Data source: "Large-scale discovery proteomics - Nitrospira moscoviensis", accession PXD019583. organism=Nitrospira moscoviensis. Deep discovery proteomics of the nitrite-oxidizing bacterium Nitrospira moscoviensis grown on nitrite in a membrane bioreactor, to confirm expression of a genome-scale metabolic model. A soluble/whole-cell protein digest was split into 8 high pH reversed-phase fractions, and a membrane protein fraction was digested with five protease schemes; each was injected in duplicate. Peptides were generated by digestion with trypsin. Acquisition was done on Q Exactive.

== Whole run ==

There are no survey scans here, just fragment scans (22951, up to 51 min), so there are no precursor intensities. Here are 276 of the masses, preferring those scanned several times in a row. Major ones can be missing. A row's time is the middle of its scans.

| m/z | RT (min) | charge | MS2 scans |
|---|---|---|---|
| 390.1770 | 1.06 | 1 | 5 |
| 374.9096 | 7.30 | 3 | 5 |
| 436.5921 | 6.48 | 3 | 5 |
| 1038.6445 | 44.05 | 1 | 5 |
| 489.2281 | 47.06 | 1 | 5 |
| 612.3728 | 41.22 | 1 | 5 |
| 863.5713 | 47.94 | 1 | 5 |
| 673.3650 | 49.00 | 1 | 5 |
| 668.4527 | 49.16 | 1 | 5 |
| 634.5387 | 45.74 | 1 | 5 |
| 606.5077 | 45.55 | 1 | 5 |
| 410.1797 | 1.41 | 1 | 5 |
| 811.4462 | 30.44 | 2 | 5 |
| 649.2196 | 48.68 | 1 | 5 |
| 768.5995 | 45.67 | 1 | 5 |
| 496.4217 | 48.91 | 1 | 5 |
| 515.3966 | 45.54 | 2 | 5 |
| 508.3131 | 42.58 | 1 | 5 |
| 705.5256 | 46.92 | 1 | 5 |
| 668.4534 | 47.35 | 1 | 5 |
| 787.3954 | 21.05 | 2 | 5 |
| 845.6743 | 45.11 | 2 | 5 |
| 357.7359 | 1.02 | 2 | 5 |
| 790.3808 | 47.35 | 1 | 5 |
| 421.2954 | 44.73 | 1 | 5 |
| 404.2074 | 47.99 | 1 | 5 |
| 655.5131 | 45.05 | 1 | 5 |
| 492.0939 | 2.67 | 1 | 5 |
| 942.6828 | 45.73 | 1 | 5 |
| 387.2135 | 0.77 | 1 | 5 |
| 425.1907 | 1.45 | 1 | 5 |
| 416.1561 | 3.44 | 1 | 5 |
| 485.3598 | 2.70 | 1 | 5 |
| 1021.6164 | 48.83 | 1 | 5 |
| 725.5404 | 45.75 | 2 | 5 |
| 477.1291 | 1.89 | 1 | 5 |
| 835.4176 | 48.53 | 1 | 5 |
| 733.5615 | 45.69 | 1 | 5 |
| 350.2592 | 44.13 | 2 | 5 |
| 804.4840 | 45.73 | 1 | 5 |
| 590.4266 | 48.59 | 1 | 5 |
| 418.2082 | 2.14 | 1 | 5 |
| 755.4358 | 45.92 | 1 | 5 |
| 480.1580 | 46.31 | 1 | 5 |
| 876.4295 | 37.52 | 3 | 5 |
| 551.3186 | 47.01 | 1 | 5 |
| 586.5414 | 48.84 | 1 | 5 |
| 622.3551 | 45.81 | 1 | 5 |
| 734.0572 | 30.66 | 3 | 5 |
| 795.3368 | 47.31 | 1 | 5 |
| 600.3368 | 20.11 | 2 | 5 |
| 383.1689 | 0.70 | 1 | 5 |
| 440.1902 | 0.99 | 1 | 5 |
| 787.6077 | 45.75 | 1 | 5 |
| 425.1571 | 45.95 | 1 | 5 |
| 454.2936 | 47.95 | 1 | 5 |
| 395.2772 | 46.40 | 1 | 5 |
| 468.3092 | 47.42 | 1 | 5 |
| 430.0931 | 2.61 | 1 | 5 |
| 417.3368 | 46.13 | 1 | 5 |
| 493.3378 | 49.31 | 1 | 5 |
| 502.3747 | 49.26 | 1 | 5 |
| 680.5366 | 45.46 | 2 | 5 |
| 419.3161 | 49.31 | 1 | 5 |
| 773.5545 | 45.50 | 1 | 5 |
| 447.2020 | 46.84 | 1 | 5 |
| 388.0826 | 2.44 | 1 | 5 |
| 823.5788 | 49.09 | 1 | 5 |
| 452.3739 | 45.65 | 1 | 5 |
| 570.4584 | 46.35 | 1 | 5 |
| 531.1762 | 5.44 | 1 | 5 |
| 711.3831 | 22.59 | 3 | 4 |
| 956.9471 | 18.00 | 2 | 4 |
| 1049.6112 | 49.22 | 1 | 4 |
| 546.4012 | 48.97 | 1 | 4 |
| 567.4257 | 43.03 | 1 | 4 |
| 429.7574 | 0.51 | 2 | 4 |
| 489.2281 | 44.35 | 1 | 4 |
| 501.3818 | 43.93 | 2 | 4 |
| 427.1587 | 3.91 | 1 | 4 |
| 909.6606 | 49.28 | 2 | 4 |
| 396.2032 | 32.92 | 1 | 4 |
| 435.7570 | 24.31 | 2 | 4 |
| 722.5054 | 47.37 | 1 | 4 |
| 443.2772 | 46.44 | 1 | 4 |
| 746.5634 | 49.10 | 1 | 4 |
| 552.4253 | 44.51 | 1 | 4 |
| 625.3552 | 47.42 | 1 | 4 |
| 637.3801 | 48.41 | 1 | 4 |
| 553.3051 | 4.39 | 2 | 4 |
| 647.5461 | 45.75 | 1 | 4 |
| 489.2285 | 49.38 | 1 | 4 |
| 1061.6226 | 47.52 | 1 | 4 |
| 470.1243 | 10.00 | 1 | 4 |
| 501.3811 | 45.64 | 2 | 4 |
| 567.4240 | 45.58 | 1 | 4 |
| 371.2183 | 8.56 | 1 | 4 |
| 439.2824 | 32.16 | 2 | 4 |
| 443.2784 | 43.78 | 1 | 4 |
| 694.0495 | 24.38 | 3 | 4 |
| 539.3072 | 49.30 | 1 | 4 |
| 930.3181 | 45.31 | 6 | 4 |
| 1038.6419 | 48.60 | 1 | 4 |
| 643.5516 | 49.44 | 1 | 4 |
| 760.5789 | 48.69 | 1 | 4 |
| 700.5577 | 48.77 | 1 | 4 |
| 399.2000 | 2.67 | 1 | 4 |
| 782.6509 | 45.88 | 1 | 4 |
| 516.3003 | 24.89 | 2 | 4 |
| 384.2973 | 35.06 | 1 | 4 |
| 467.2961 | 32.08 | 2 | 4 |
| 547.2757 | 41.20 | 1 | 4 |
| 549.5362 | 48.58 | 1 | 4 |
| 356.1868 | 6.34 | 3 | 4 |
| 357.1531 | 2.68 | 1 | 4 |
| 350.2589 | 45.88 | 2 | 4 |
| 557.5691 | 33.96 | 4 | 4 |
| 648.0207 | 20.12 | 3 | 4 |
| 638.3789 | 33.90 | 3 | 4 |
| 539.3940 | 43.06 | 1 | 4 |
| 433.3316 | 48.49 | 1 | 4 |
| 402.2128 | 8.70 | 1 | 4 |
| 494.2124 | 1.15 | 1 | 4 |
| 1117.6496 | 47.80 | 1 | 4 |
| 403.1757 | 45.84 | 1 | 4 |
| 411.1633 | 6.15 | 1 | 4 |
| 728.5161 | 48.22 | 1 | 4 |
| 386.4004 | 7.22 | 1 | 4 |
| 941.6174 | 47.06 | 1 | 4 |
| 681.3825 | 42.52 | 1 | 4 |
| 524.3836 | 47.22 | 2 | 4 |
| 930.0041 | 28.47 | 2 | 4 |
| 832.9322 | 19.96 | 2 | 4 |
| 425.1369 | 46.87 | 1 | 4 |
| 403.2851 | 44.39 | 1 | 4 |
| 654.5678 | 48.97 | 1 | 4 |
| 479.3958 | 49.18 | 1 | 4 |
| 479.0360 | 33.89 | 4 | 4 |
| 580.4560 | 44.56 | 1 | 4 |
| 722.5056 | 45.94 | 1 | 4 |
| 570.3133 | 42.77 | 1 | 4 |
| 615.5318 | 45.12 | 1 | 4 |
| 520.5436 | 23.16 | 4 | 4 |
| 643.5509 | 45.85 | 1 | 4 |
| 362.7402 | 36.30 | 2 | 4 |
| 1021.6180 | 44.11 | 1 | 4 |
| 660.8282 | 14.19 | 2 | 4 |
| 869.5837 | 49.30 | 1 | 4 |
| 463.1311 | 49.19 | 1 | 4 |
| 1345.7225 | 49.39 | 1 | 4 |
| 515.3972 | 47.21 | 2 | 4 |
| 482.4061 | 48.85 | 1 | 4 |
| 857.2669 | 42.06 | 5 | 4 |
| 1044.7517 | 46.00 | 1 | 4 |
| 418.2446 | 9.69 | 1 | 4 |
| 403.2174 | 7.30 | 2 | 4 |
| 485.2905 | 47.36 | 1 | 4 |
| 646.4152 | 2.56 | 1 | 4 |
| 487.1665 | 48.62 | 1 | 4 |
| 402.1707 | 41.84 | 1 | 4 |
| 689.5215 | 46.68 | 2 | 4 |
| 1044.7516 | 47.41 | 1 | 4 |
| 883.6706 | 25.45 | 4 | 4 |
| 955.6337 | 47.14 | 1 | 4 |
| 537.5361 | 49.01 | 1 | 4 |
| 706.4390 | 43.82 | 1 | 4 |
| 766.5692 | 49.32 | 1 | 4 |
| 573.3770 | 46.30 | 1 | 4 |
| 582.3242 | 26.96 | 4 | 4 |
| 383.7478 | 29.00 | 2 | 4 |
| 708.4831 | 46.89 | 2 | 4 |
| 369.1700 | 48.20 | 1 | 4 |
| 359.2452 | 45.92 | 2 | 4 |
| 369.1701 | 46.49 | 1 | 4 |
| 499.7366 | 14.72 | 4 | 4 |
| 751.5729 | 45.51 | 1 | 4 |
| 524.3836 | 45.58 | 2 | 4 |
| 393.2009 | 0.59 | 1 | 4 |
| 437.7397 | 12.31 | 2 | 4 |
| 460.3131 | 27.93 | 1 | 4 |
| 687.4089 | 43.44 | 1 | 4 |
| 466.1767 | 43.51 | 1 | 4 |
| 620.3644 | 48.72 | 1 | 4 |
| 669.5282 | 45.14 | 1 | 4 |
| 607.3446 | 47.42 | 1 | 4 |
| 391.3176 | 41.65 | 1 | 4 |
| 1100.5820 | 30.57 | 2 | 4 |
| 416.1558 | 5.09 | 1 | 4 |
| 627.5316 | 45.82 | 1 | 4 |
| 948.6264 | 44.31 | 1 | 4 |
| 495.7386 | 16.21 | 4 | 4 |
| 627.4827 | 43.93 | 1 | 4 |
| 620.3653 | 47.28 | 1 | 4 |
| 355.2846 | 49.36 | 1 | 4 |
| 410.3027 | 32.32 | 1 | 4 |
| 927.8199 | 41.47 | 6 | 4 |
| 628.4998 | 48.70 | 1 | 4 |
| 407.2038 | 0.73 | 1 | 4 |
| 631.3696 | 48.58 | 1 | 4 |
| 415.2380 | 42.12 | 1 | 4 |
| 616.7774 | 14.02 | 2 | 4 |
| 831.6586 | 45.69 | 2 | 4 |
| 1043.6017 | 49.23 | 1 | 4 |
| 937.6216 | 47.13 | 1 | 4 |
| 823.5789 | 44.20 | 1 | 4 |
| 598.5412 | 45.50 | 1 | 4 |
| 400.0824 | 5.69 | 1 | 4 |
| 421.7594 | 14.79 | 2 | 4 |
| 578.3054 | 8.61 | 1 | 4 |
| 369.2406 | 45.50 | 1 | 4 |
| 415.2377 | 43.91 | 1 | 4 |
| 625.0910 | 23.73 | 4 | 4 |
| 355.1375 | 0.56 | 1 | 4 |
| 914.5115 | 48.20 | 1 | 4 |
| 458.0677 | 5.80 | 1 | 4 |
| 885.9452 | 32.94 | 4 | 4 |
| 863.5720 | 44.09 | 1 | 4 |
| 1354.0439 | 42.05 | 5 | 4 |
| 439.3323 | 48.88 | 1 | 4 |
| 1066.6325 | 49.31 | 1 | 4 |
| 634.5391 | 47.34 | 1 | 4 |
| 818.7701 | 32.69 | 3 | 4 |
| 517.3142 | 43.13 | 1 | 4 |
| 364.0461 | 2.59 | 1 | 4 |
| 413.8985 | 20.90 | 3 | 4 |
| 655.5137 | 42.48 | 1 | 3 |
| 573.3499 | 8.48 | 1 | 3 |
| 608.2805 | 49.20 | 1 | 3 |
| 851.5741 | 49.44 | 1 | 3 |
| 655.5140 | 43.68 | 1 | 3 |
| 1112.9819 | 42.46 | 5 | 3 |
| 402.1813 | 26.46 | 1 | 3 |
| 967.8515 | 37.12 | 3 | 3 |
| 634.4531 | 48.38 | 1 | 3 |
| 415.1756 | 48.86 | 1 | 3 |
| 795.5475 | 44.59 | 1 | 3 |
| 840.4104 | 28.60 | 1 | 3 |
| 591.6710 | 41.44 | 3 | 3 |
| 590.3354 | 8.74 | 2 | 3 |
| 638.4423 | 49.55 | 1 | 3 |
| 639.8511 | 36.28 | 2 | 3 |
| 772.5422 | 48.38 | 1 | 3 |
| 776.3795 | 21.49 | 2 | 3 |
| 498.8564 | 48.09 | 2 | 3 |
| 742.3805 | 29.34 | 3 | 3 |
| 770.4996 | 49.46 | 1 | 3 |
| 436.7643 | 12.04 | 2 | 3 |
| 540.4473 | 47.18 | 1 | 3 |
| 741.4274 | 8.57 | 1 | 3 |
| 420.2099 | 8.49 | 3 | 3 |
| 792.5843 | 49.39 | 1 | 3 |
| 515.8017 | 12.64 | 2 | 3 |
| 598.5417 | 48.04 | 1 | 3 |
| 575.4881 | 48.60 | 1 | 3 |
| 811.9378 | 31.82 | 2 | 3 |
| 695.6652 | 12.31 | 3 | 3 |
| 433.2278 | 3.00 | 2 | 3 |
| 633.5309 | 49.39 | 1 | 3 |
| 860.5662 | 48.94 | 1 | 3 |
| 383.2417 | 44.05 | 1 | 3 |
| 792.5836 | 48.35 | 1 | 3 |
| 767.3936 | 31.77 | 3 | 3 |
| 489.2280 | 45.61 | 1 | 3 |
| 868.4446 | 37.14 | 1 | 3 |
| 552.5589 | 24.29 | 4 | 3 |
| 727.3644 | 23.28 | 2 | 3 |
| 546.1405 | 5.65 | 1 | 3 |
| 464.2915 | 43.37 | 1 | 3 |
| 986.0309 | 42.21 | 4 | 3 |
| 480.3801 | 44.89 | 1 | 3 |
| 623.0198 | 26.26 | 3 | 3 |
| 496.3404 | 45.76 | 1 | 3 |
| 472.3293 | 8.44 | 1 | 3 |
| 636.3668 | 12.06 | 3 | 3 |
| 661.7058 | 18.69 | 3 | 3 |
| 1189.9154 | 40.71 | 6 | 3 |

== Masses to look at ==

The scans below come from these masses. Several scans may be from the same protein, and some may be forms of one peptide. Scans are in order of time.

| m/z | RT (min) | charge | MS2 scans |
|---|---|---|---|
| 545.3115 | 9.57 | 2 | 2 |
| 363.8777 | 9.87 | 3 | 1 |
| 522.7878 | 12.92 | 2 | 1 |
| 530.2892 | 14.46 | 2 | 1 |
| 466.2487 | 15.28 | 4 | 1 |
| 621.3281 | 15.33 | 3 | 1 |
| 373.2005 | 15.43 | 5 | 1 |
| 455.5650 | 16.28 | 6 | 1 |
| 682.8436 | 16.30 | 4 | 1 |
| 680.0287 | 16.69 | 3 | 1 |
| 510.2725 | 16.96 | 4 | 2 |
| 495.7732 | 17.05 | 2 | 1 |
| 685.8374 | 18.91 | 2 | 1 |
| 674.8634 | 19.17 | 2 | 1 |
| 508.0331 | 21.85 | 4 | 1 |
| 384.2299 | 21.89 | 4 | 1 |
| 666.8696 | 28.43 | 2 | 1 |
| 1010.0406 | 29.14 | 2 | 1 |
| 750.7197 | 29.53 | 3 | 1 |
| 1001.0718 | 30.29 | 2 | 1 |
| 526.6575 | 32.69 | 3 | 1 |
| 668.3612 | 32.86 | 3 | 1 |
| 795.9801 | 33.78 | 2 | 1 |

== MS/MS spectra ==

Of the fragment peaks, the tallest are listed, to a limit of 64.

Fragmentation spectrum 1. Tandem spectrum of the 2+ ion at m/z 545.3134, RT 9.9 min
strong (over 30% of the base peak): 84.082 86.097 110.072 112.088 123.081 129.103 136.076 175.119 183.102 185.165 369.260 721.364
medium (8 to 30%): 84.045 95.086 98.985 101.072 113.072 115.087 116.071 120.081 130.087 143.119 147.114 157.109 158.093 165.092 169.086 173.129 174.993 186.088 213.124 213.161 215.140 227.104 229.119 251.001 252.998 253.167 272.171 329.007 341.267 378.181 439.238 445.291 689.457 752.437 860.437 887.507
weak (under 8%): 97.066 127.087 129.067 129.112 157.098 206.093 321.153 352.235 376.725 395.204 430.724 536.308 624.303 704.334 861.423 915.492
Rank 1: VIRPGTAGYR [near certain, 99%]
Explained peaks: 86.097 [immonium L/I], 101.072 [internal AG-CO], 112.088 [immonium R-NH3], 129.067 [internal AG], 136.076 [immonium Y], 157.109 [y1-H2O], 158.093 [y1-NH3], 175.119 [y1], 185.165 [a2], 213.161 [b2], 253.167 [b5-H2O++], 321.153 [y2-NH3], 341.267 [a3], 352.235 [b3-NH3], 369.260 [b3], 376.725 [b8++], 378.181 [y3-NH3], 395.204 [y3], 430.724 [y8-NH3++], 439.238 [y8++], 536.308 [precursor-H2O++], 624.303 [y6], 704.334 [y7-NH3], 721.364 [y7], 752.437 [b8], 860.437 [y8-NH3], 887.507 [a9], 915.492 [b9]

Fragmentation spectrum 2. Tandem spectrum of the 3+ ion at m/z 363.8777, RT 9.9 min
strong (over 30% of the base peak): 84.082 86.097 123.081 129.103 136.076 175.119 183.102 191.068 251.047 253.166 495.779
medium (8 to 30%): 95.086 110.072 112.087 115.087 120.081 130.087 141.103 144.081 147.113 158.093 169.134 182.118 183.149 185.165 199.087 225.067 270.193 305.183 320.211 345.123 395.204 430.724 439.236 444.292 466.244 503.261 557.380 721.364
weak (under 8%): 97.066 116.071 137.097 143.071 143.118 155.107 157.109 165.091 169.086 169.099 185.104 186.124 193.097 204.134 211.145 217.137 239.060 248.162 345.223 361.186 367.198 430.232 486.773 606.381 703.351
The same neutral mass as scan 1, in a different charge state and at about the same time. Recurring here: that scan's y1, y3, y7 and y8++.
Rank 1: VIRPGTAGYR [near certain, 99%]
Explained peaks: 86.097 [immonium L/I], 112.087 [immonium R-NH3], 136.076 [immonium Y], 157.109 [y1-H2O], 158.093 [y1-NH3], 175.119 [y1], 185.165 [a2], 253.166 [b5-H2O++], 361.186 [y7++], 395.204 [y3], 430.232 [y8-H2O++], 430.724 [y8-NH3++], 439.236 [y8++], 466.244 [y4], 486.773 [y9-H2O++], 495.779 [y9++], 703.351 [y7-H2O], 721.364 [y7]

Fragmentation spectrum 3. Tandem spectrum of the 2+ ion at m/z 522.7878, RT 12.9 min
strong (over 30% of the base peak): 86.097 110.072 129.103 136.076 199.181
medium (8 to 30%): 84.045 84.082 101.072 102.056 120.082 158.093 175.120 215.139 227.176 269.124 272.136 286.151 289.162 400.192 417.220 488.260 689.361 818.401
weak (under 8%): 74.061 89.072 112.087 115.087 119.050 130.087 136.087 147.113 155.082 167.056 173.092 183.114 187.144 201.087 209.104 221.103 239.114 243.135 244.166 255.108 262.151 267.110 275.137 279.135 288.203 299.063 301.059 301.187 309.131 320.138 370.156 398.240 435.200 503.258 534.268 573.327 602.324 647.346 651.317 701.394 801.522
Rank 1: LIESVAQER [near certain, 99%]
Explained peaks: 84.045 [immonium E-H2O], 86.097 [immonium L/I], 101.072 [immonium Q], 102.056 [immonium E], 112.087 [immonium R-NH3], 158.093 [y1-NH3], 175.120 [y1], 199.181 [a2], 227.176 [b2], 286.151 [y2-H2O], 503.258 [y4], 602.324 [y5], 689.361 [y6], 818.401 [y7]

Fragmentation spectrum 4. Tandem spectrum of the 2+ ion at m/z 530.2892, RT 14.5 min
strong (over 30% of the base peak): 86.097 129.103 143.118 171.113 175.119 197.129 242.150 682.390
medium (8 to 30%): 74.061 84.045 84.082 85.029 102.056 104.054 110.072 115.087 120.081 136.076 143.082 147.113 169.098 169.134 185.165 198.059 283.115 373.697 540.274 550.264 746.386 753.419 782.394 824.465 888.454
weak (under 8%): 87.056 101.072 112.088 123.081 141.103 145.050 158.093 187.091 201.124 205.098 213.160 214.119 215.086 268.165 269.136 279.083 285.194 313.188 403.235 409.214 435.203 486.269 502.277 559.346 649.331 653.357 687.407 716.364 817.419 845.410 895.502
Rank 1: VAAAPVM(ox)LDR picked at isotope +1 [near certain, 99%]
Explained peaks: 86.097 [immonium L/I], 104.054 [immonium M], 112.088 [immonium R-NH3], 115.087 [internal AA-CO], 141.103 [internal AP-CO], 143.082 [internal AA], 143.118 [a2], 158.093 [y1-NH3], 169.098 [internal AP], 169.134 [internal PV-CO], 171.113 [b2], 175.119 [y1], 197.129 [internal PV], 214.119 [internal AAA], 242.150 [b3], 268.165 [internal APV], 285.194 [a4], 313.188 [b4], 373.697 [y6++], 403.235 [y3], 409.214 [y7++], 486.269 [y4-CH4SO], 550.264 [y4], 649.331 [y5], 682.390 [y6-CH4SO], 746.386 [y6], 817.419 [y7], 824.465 [y8-CH4SO], 888.454 [y8], 895.502 [y9-CH4SO]

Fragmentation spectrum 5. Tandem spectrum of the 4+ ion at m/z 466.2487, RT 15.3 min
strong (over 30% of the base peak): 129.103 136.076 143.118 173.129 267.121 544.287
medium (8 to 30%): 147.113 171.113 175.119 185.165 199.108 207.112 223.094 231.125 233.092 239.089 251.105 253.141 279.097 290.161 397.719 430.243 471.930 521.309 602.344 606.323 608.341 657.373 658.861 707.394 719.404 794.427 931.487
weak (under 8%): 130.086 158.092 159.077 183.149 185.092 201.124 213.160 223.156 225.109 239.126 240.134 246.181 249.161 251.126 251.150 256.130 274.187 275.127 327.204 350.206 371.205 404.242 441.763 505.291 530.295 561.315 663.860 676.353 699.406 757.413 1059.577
Rank 1: GLYDPTGVKHHINPTGR [near certain, 99%]
Explained peaks: 136.076 [immonium Y], 143.118 [a2], 158.092 [y1-NH3], 159.077 [internal TG], 171.113 [b2], 175.119 [y1], 199.108 [internal PT], 207.112 [y4-NH3++], 223.156 [internal HI-CO], 251.105 [internal YD-CO], 251.150 [internal HI], 256.130 [internal PTG], 275.127 [internal HH], 279.097 [internal YD], 397.719 [y7++], 430.243 [y4], 471.930 [y13+++], 530.295 [y9++], 544.287 [y5], 608.341 [y11++], 657.373 [y6], 658.861 [y12++], 707.394 [y13++], 794.427 [y7], 931.487 [b9], 1059.577 [y9]

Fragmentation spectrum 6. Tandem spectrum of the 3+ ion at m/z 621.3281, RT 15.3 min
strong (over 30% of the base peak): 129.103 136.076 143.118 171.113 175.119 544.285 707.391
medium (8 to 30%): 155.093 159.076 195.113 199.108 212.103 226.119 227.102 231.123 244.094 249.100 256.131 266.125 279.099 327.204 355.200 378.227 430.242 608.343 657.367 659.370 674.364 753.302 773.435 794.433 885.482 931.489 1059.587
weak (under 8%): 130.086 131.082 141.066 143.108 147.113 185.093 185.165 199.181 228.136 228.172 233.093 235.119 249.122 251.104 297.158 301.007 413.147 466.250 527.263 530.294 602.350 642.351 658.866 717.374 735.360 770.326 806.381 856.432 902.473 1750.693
The same neutral mass as scan 5, at another charge and at about the same time. The peaks in common include scan 5's y5, y6, y7, y9, y9++, y11++, y12++ and y13++.
Rank 1: GLYDPTGVKHHINPTGR [near certain, 99%]
Explained peaks: 131.082 [internal TG-CO], 136.076 [immonium Y], 141.066 [internal TG-H2O], 143.118 [a2], 159.076 [internal TG], 171.113 [b2], 175.119 [y1], 199.108 [internal PT], 212.103 [internal NP], 228.136 [internal IN], 228.172 [internal VK], 251.104 [internal YD-CO], 256.131 [internal PTG], 279.099 [internal YD], 355.200 [internal PTGV], 430.242 [y4], 466.250 [b9++], 527.263 [y5-NH3], 530.294 [y9++], 544.285 [y5], 608.343 [y11++], 657.367 [y6], 658.866 [y12++], 707.391 [y13++], 794.433 [y7], 931.489 [b9], 1059.587 [y9]

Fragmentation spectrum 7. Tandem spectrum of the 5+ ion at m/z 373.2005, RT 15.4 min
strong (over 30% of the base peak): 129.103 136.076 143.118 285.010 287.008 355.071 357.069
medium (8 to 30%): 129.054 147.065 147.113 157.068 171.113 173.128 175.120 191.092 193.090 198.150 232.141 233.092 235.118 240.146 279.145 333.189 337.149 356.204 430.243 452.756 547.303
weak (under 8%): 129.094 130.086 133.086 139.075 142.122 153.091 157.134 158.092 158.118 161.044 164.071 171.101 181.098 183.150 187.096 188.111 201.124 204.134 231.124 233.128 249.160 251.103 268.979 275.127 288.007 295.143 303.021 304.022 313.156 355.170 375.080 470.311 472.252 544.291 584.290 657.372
Same neutral mass as scan 5, in a different charge state and at about the same time. The peaks in common include that scan's b2, y1, y4, y5 and y6.
Rank 1: GLYDPTGVKHHINPTGR [very likely, 90%]
Explained peaks: 136.076 [immonium Y], 143.118 [a2], 158.092 [y1-NH3], 171.113 [b2], 175.120 [y1], 232.141 [y2], 333.189 [y3], 430.243 [y4], 544.291 [y5], 657.372 [y6]

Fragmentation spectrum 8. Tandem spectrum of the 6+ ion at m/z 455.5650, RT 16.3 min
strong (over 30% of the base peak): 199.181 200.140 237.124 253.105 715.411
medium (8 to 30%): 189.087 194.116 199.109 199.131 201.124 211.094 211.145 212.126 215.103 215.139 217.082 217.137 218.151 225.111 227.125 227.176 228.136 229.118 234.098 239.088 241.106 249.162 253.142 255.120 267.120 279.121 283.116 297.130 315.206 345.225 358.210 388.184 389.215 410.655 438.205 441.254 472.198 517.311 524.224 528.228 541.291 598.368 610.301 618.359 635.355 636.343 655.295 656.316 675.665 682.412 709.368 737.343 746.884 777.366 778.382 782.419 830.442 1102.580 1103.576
Rank 1: IIVDTYGGHGSHGGGAFSGKDPTKVDR [very likely, 90%]
Explained peaks: 199.181 [a2], 227.176 [b2], 358.210 [y6++], 388.184 [internal SGKD], 389.215 [y3], 517.311 [y4], 610.301 [b12-H2O++], 618.359 [y5], 715.411 [y6], 830.442 [y7], 1102.580 [y10], 1103.576 [y10 M+1]

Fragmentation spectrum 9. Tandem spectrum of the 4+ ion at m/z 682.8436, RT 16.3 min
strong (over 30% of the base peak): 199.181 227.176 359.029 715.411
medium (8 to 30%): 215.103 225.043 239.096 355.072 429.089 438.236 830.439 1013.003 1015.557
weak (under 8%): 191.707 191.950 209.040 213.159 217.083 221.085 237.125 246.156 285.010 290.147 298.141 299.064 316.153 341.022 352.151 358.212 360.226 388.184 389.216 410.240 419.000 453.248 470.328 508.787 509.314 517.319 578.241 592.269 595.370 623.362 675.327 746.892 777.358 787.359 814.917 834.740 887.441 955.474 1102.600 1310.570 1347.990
Same neutral mass as scan 8, in a different charge state and at about the same time. Shared peaks include that scan's b2, y3, y4, y6, y6++, y7 and y10.
Rank 1: IIVDTYGGHGSHGGGAFSGKDPTKVDR [very likely, 90%]
Explained peaks: 199.181 [a2], 213.159 [internal IV], 215.103 [internal VD], 217.083 [internal DT], 227.176 [b2], 290.147 [y2], 298.141 [internal VDT-H2O], 316.153 [internal VDT], 358.212 [y6++], 388.184 [internal SGKD], 389.216 [y3], 517.319 [y4], 675.327 [y21+++], 715.411 [y6], 814.917 [y16++], 830.439 [y7], 834.740 [y25+++], 955.474 [y19++], 1015.557 [y9], 1102.600 [y10]

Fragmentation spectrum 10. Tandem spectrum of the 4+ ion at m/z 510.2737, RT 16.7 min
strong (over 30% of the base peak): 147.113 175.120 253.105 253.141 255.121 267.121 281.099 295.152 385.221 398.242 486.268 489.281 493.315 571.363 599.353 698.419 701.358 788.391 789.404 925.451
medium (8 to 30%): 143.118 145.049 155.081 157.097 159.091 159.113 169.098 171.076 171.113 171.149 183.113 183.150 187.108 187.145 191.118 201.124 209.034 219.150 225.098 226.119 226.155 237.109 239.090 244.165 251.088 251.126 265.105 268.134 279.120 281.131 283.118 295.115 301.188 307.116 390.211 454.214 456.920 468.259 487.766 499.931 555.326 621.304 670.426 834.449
Rank 1: RIDTIVVSTQHSPDVTNR [near certain, 99%]
Explained peaks: 175.120 [y1], 385.221 [b3], 390.211 [y3], 468.259 [b4-H2O], 486.268 [b4], 489.281 [y4], 599.353 [b5], 621.304 [y11++], 670.426 [a6], 698.419 [b6], 701.358 [y6], 788.391 [y7], 925.451 [y8]

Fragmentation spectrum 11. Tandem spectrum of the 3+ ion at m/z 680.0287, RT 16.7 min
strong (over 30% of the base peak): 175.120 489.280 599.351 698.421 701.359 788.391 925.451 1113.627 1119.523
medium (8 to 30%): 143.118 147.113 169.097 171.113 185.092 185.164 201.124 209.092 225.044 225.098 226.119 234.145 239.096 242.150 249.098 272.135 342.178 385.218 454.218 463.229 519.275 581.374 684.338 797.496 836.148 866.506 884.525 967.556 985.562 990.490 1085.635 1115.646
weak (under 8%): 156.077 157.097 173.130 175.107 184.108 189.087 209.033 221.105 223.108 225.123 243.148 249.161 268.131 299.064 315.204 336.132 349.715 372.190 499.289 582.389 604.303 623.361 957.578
The same neutral mass as scan 10, at another charge and at about the same time. Shared peaks include that scan's b3, b5, b6, y1, y4, y6, y7 and y8.
Rank 1: RIDTIVVSTQHSPDVTNR [near certain, 99%]
Explained peaks: 157.097 [internal SP-CO], 173.130 [internal VT-CO], 175.120 [y1], 184.108 [b3-H2O++], 185.092 [internal SP], 189.087 [internal ST], 201.124 [internal VT], 225.098 [internal HS], 272.135 [y2-NH3], 342.178 [y6-H2O++], 349.715 [b6++], 385.218 [b3], 454.218 [y8-H2O++], 463.229 [y8++], 489.280 [y4], 599.351 [b5], 604.303 [y5], 684.338 [y6-NH3], 698.421 [b6], 701.359 [y6], 788.391 [y7], 797.496 [b7], 866.506 [b8-H2O], 884.525 [b8], 925.451 [y8], 957.578 [a9], 967.556 [b9-H2O], 985.562 [b9], 1085.635 [a10], 1113.627 [b10]

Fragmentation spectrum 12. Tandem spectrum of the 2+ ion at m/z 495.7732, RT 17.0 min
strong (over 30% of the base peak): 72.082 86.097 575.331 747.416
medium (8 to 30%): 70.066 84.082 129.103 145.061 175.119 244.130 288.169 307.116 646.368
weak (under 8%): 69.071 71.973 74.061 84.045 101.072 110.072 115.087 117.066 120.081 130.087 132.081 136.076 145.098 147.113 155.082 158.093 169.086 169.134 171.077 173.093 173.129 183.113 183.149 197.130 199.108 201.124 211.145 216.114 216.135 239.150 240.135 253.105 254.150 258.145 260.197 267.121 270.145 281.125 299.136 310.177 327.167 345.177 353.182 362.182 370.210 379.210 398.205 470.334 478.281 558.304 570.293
Rank 1: SGVTAPVGFR [near certain, 99%]
Explained peaks: 70.066 [immonium P], 72.082 [immonium V], 74.061 [immonium T], 117.066 [a2], 120.081 [immonium F], 145.061 [b2], 145.098 [internal TA-CO], 155.082 [internal TA-H2O], 158.093 [y1-NH3], 169.134 [internal PV-CO], 173.093 [internal TA], 173.129 [internal VT-CO], 175.119 [y1], 183.113 [internal VT-H2O], 197.130 [internal PV], 201.124 [internal VT], 216.135 [a3], 240.135 [internal GVT-H2O], 244.130 [b3], 254.150 [internal PVG], 258.145 [internal GVT], 270.145 [internal TAP], 288.169 [y5++], 327.167 [b4-H2O], 345.177 [b4], 362.182 [y3-NH3], 379.210 [y3], 398.205 [b5-H2O], 478.281 [y4], 558.304 [y5-NH3], 575.331 [y5], 646.368 [y6], 747.416 [y7]

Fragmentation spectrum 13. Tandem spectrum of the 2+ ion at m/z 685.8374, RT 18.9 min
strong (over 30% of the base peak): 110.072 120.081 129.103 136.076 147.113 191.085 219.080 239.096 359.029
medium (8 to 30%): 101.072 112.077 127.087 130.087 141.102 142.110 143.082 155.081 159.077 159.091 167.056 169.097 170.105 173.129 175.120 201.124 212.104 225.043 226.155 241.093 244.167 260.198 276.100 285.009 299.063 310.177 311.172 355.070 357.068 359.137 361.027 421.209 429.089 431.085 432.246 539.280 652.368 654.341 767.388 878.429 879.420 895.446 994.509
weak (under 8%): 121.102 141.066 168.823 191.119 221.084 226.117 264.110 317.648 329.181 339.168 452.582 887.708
Rank 1: M(ox)AGTVQDLTQYK [near certain, 99%]
Explained peaks: 101.072 [immonium Q], 129.103 [y1-H2O], 130.087 [y1-NH3], 136.076 [immonium Y], 147.113 [y1], 155.081 [b2-CH4SO], 191.085 [a2], 219.080 [b2], 276.100 [b3], 310.177 [y2], 311.172 [internal TVQ-H2O], 329.181 [internal TVQ], 359.137 [b4-H2O], 421.209 [y3-NH3], 539.280 [y4], 652.368 [y5], 767.388 [y6], 878.429 [y7-NH3], 895.446 [y7], 994.509 [y8]

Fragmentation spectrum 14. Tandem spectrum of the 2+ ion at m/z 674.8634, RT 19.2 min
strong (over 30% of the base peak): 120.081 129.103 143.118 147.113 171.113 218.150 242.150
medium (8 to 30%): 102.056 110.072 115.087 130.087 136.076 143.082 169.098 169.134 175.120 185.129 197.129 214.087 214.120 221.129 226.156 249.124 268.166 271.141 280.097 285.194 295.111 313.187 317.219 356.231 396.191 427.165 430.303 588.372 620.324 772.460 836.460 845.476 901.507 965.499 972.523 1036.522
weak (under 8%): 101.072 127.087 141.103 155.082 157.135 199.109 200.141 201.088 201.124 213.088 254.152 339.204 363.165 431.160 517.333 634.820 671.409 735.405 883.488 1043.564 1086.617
Rank 1: GLAAAETM(ox)ASLVAK [near certain, 99%]
Explained peaks: 102.056 [immonium E], 115.087 [internal AA-CO], 129.103 [y1-H2O], 130.087 [y1-NH3], 143.082 [internal AA], 143.118 [a2], 147.113 [y1], 157.135 [internal LA-CO], 171.113 [b2], 185.129 [internal LA], 200.141 [y2-H2O], 201.088 [internal AE], 201.124 [y2-NH3], 214.120 [internal AAA], 218.150 [y2], 242.150 [b3], 285.194 [a4], 313.187 [b4], 317.219 [y3], 430.303 [y4], 517.333 [y5], 588.372 [y6], 671.409 [y7-CH4SO], 735.405 [y7], 772.460 [y8-CH4SO], 836.460 [y8], 965.499 [y9]

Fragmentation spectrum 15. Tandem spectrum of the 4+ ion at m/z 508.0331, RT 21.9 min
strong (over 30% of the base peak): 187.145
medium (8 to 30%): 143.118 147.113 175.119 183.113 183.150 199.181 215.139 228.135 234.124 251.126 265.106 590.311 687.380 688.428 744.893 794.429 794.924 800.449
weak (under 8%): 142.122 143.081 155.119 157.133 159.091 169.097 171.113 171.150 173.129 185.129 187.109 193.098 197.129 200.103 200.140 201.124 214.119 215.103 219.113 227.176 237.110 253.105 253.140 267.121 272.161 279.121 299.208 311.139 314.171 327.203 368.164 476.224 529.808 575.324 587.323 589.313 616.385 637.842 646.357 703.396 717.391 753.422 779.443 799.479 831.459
Rank 1: TIGAVVDVTDLKQAEASRR [near certain, 99%]
Explained peaks: 175.119 [y1], 187.145 [a2], 197.129 [b2-H2O], 215.139 [b2], 228.135 [internal GAV], 272.161 [b3], 314.171 [internal VVD], 327.203 [internal GAVV], 529.808 [y9++], 587.323 [y10++], 637.842 [y11++], 687.380 [y12++], 744.893 [y13++], 794.429 [y14++], 794.924 [y14++ M+1]

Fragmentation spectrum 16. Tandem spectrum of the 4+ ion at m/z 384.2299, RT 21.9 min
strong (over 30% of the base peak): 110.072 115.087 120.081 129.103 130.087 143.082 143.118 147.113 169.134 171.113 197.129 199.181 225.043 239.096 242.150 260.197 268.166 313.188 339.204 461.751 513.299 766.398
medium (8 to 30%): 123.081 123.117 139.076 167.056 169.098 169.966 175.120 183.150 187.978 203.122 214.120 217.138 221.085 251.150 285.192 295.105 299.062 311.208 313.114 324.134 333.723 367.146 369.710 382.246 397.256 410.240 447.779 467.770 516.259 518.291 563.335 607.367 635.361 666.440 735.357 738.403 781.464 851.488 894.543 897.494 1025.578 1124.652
Rank 1: VAAAPVMLDRLHLK [near certain, 99%]
Explained peaks: 110.072 [immonium H], 129.103 [y1-H2O], 130.087 [y1-NH3], 143.118 [a2], 147.113 [y1], 171.113 [b2], 214.120 [internal AAA], 242.150 [b3], 260.197 [y2], 268.166 [internal APV], 285.192 [a4], 313.188 [b4], 333.723 [y5++], 339.204 [internal AAPV], 382.246 [a5], 397.256 [y3], 410.240 [b5], 447.779 [y7++], 513.299 [y8++], 516.259 [internal MLDR], 666.440 [y5], 781.464 [y6], 894.543 [y7], 1025.578 [y8], 1124.652 [y9]

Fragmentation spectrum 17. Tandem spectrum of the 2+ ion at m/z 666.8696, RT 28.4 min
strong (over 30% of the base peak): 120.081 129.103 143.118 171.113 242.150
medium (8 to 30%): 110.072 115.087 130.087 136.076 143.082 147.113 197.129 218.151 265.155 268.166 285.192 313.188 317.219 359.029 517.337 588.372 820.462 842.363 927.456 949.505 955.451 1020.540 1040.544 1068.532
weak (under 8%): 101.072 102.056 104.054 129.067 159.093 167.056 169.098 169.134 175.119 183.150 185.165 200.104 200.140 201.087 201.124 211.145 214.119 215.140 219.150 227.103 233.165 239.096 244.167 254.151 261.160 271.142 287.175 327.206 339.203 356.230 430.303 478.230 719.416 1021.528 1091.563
Relative to scan 14, this peptide measures about 15.99 Da lighter. Shared peaks include that scan's b3, b4, y1, y2, y3, y4, y5 and y6. Moved by the same mass: scan 14's y7 to 719.416, y8 to 820.462, y9 to 949.505.
Rank 1: GLAAAETMASLVAK [very likely, 90%]
Explained peaks: 102.056 [immonium E], 104.054 [immonium M], 129.103 [y1-H2O], 130.087 [y1-NH3], 143.118 [a2], 147.113 [y1], 171.113 [b2], 200.140 [y2-H2O], 201.124 [y2-NH3], 214.119 [internal AAA], 218.151 [y2], 242.150 [b3], 285.192 [a4], 313.188 [b4], 317.219 [y3], 430.303 [y4], 517.337 [y5], 588.372 [y6], 719.416 [y7], 820.462 [y8], 949.505 [y9], 1020.540 [y10]

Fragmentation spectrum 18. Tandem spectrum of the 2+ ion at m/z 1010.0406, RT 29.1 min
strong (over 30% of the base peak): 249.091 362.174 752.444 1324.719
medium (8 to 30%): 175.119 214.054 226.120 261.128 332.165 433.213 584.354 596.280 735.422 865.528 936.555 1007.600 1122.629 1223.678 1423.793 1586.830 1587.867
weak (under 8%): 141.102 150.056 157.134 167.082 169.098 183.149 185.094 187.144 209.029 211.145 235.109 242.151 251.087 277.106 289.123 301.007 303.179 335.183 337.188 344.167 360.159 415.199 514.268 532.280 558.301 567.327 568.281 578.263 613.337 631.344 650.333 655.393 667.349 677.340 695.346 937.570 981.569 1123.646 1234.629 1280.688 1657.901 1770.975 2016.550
Rank 1: TM(ox)LAYVTTDAAIPAPALQR [near certain, 99%]
Explained peaks: 141.102 [internal PA-CO], 169.098 [internal PA], 175.119 [y1], 183.149 [internal IP-CO], 185.094 [b2-CH4SO], 211.145 [internal IP], 235.109 [internal AY], 242.151 [internal LQ], 249.091 [b2], 261.128 [internal M(ox)L], 303.179 [y2], 332.165 [internal M(ox)LA], 337.188 [internal PAPA], 344.167 [b3-H2O], 362.174 [b3], 415.199 [b4-H2O], 433.213 [b4], 532.280 [b5-CH4SO], 567.327 [y5-NH3], 568.281 [a5], 578.263 [b5-H2O], 584.354 [y5], 596.280 [b5], 631.344 [b6-CH4SO], 655.393 [y6], 667.349 [a6], 677.340 [b6-H2O], 695.346 [b6], 735.422 [y7-NH3], 752.444 [y7], 865.528 [y8], 936.555 [y9], 1007.600 [y10], 1122.629 [y11], 1223.678 [y12], 1324.719 [y13], 1423.793 [y14], 1657.901 [y16], 1770.975 [y17]

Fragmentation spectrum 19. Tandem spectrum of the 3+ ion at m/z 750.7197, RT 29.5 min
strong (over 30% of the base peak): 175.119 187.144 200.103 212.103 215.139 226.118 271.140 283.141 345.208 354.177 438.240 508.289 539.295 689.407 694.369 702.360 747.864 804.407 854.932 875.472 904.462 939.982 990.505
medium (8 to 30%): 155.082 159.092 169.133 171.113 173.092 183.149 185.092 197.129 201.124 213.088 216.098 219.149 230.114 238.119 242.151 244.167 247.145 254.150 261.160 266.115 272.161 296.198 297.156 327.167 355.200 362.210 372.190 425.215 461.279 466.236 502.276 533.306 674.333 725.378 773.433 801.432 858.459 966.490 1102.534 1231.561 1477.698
Rank 1: AAQTAVTLFVEEDADAVSTRR [near certain, 99%]
Explained peaks: 155.082 [internal TA-H2O], 171.113 [internal AV], 173.092 [internal TA], 175.119 [y1], 187.144 [internal TL-CO], 197.129 [internal TL-H2O], 200.103 [internal AQ], 201.124 [internal VT], 212.103 [internal QT-H2O], 215.139 [internal TL], 219.149 [internal FV-CO], 230.114 [internal QT], 247.145 [internal FV], 254.150 [internal TAV-H2O], 261.160 [internal LF], 271.140 [b3], 272.161 [internal TAV], 345.208 [y6++], 354.177 [b4-H2O], 362.210 [internal TLF], 372.190 [b4], 425.215 [b5-H2O], 438.240 [y8++], 461.279 [internal VTLF], 502.276 [y4-NH3], 674.333 [y12++], 689.407 [y6], 747.864 [y13++], 804.407 [y14++], 854.932 [y15++], 875.472 [y8], 904.462 [y16++], 939.982 [y17++], 990.505 [y9], 1231.561 [y11-NH3], 1477.698 [y13-NH3]

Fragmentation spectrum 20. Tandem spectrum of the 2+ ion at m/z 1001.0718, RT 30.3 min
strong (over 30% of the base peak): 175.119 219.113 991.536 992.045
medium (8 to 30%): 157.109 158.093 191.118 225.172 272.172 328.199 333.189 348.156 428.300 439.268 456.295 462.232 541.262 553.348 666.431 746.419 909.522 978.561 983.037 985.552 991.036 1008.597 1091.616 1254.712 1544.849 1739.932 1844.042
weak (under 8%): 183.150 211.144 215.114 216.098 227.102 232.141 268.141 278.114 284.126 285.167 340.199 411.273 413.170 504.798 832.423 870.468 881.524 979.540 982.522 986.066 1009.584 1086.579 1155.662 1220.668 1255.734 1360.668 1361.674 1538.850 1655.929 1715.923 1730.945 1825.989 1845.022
Rank 1: RLSVPINEVFVGSTGVIGR picked at isotope +1 [near certain, 99%]
Explained peaks: 157.109 [y1-H2O], 158.093 [y1-NH3], 175.119 [y1], 183.150 [internal PI-CO], 211.144 [internal PI], 215.114 [y2-NH3], 232.141 [y2], 328.199 [y3-NH3], 340.199 [b3-NH3], 428.300 [a4], 439.268 [b4-NH3], 456.295 [b4], 504.798 [b9++], 553.348 [b5], 666.431 [b6], 746.419 [y8], 881.524 [a8], 909.522 [b8], 992.045 [precursor-NH3++], 1008.597 [b9], 1091.616 [y11], 1155.662 [b10], 1220.668 [y12], 1254.712 [b11], 1538.850 [b15-H2O], 1544.849 [y15], 1655.929 [b16], 1730.945 [y17], 1844.042 [y18]

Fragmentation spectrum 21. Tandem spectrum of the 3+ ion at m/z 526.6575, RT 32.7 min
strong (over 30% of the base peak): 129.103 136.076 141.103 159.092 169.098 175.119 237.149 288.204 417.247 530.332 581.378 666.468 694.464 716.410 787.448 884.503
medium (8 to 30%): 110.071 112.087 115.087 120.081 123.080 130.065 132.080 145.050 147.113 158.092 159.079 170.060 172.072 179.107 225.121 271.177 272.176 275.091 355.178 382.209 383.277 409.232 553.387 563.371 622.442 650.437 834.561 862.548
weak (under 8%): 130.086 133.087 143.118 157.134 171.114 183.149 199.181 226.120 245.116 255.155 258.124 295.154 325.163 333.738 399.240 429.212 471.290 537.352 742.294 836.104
Rank 1: LLRPTIPAWIELR [near certain, 99%]
Explained peaks: 112.087 [immonium R-NH3], 141.103 [internal PA-CO], 158.092 [y1-NH3], 159.092 [immonium W], 169.098 [internal PA], 175.119 [y1], 199.181 [a2], 258.124 [internal AW], 271.177 [y2-NH3], 288.204 [y2], 355.178 [internal PAW], 383.277 [b3], 399.240 [y3-H2O], 417.247 [y3], 429.212 [internal WIE], 530.332 [y4], 553.387 [a5], 563.371 [b5-H2O], 581.378 [b5], 666.468 [a6], 694.464 [b6], 716.410 [y5], 787.448 [y6], 834.561 [a8], 862.548 [b8], 884.503 [y7]

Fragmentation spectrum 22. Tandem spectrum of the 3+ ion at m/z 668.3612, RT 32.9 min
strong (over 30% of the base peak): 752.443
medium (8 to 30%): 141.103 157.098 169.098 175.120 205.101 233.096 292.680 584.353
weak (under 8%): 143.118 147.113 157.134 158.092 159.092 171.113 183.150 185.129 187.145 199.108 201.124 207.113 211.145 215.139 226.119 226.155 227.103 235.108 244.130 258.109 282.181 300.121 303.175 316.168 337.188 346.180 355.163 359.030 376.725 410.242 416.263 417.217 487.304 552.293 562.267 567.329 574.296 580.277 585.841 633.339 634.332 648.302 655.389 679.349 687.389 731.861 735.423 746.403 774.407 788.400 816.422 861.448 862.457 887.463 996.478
Against scan 18, this peptide measures about 16.00 Da lighter. Shared peaks include scan 18's y1, y2, y5, y6 and y7. Moved by the same mass: scan 18's b4 to 417.217, b5 to 580.277, b6 to 679.349.
Rank 1: TMLAYVTTDAAIPAPALQR [near certain, 99%]
Explained peaks: 141.103 [internal PA-CO], 157.134 [internal LA-CO], 158.092 [y1-NH3], 169.098 [internal PA], 175.120 [y1], 183.150 [internal IP-CO], 185.129 [internal LA], 201.124 [internal VT], 205.101 [a2], 207.113 [internal AY-CO], 211.145 [internal IP], 233.096 [b2], 235.108 [internal AY], 258.109 [internal DAA], 282.181 [internal AIP], 292.680 [y5++], 303.175 [y2], 316.168 [internal MLA], 337.188 [internal PAPA], 346.180 [b3], 376.725 [y7++], 410.242 [internal PALQ], 416.263 [y3], 417.217 [b4], 487.304 [y4], 562.267 [b5-H2O], 567.329 [y5-NH3], 580.277 [b5], 584.353 [y5], 655.389 [y6], 679.349 [b6], 735.423 [y7-NH3], 752.443 [y7], 996.478 [b9]

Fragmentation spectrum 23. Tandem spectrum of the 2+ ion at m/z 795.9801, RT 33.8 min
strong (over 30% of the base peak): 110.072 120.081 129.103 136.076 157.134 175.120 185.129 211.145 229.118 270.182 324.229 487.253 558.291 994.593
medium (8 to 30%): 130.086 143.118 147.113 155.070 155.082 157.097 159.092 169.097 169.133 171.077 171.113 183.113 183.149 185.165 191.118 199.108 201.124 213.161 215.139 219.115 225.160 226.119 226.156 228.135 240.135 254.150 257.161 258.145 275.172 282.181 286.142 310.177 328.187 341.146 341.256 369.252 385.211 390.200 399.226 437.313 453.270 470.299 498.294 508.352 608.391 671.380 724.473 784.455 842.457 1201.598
Rank 1: VGLVEVPILIAPDQK [near certain, 99%]
Explained peaks: 129.103 [a2], 130.086 [y1-NH3], 147.113 [y1], 157.097 [b2], 257.161 [y2-H2O], 258.145 [y2-NH3], 270.182 [b3], 275.172 [y2], 282.181 [internal IAP], 310.177 [internal VEV-H2O], 324.229 [internal PIL], 328.187 [internal VEV], 341.146 [internal PDQ], 341.256 [a4], 369.252 [b4], 390.200 [y3], 399.226 [internal GLVE], 437.313 [internal PILI], 470.299 [a5], 487.253 [y4], 498.294 [b5], 508.352 [internal PILIA], 558.291 [y5], 671.380 [y6], 784.455 [y7], 994.593 [y9]

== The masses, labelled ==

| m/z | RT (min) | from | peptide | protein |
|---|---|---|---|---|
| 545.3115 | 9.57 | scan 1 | VIRPGTAGYR | argJ |
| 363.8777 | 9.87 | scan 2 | VIRPGTAGYR | argJ |
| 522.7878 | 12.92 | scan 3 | LIESVAQER | histidine kinase (A0A0K2G6N9) |
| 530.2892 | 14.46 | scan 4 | VAAAPVM(ox)LDR picked at isotope +1 | argJ |
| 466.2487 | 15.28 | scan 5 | GLYDPTGVKHHINPTGR | metK |
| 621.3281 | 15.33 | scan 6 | GLYDPTGVKHHINPTGR | metK |
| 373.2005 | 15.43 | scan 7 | GLYDPTGVKHHINPTGR | metK |
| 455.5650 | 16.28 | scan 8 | IIVDTYGGHGSHGGGAFSGKDPTKVDR | metK |
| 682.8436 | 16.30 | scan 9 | IIVDTYGGHGSHGGGAFSGKDPTKVDR | metK |
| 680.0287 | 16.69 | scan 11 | RIDTIVVSTQHSPDVTNR | metK |
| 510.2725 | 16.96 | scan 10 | RIDTIVVSTQHSPDVTNR | metK |
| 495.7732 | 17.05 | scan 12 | SGVTAPVGFR | argJ |
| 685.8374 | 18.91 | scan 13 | M(ox)AGTVQDLTQYK | histidine kinase (A0A0K2G6N9) |
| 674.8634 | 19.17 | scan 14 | GLAAAETM(ox)ASLVAK | argJ |
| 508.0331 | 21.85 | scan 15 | TIGAVVDVTDLKQAEASRR | histidine kinase (A0A0K2G6N9) |
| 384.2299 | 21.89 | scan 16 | VAAAPVMLDRLHLK | argJ |
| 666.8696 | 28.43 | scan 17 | GLAAAETMASLVAK | argJ |
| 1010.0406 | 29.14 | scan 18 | TM(ox)LAYVTTDAAIPAPALQR | argJ |
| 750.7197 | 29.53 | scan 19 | AAQTAVTLFVEEDADAVSTRR | histidine kinase (A0A0K2G6N9) |
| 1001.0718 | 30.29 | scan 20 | RLSVPINEVFVGSTGVIGR picked at isotope +1 | argJ |
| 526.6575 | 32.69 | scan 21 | LLRPTIPAWIELR | histidine kinase (A0A0K2G6N9) |
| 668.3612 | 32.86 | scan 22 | TMLAYVTTDAAIPAPALQR | argJ |
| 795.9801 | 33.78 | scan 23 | VGLVEVPILIAPDQK | Uncharacterized protein (A0A0K2GJ68) |

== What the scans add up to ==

- Scans 1, 2, 4, 12, 14, 16, 17, 18, 20 and 22: 7 peptides of Arginine biosynthesis bifunctional protein ArgJ (argJ, A0A0K2GBD1). These scans cover residues 6-15, 51-64, 86-118, 187-205 and 242-251 of its 401 residues.
- Scans 3, 13, 15, 19 and 21: 5 peptides of histidine kinase (NITMOv2_0173, A0A0K2G6N9). These scans cover residues 274-294, 534-552, 642-654 and 936-956 of its 956 residues.
- Scans 5, 6, 7, 8, 9, 10 and 11: 3 peptides of S-adenosylmethionine synthase (metK, A0A0K2G880). These scans cover residues 176-193, 211-227 and 244-270 of its 382 residues.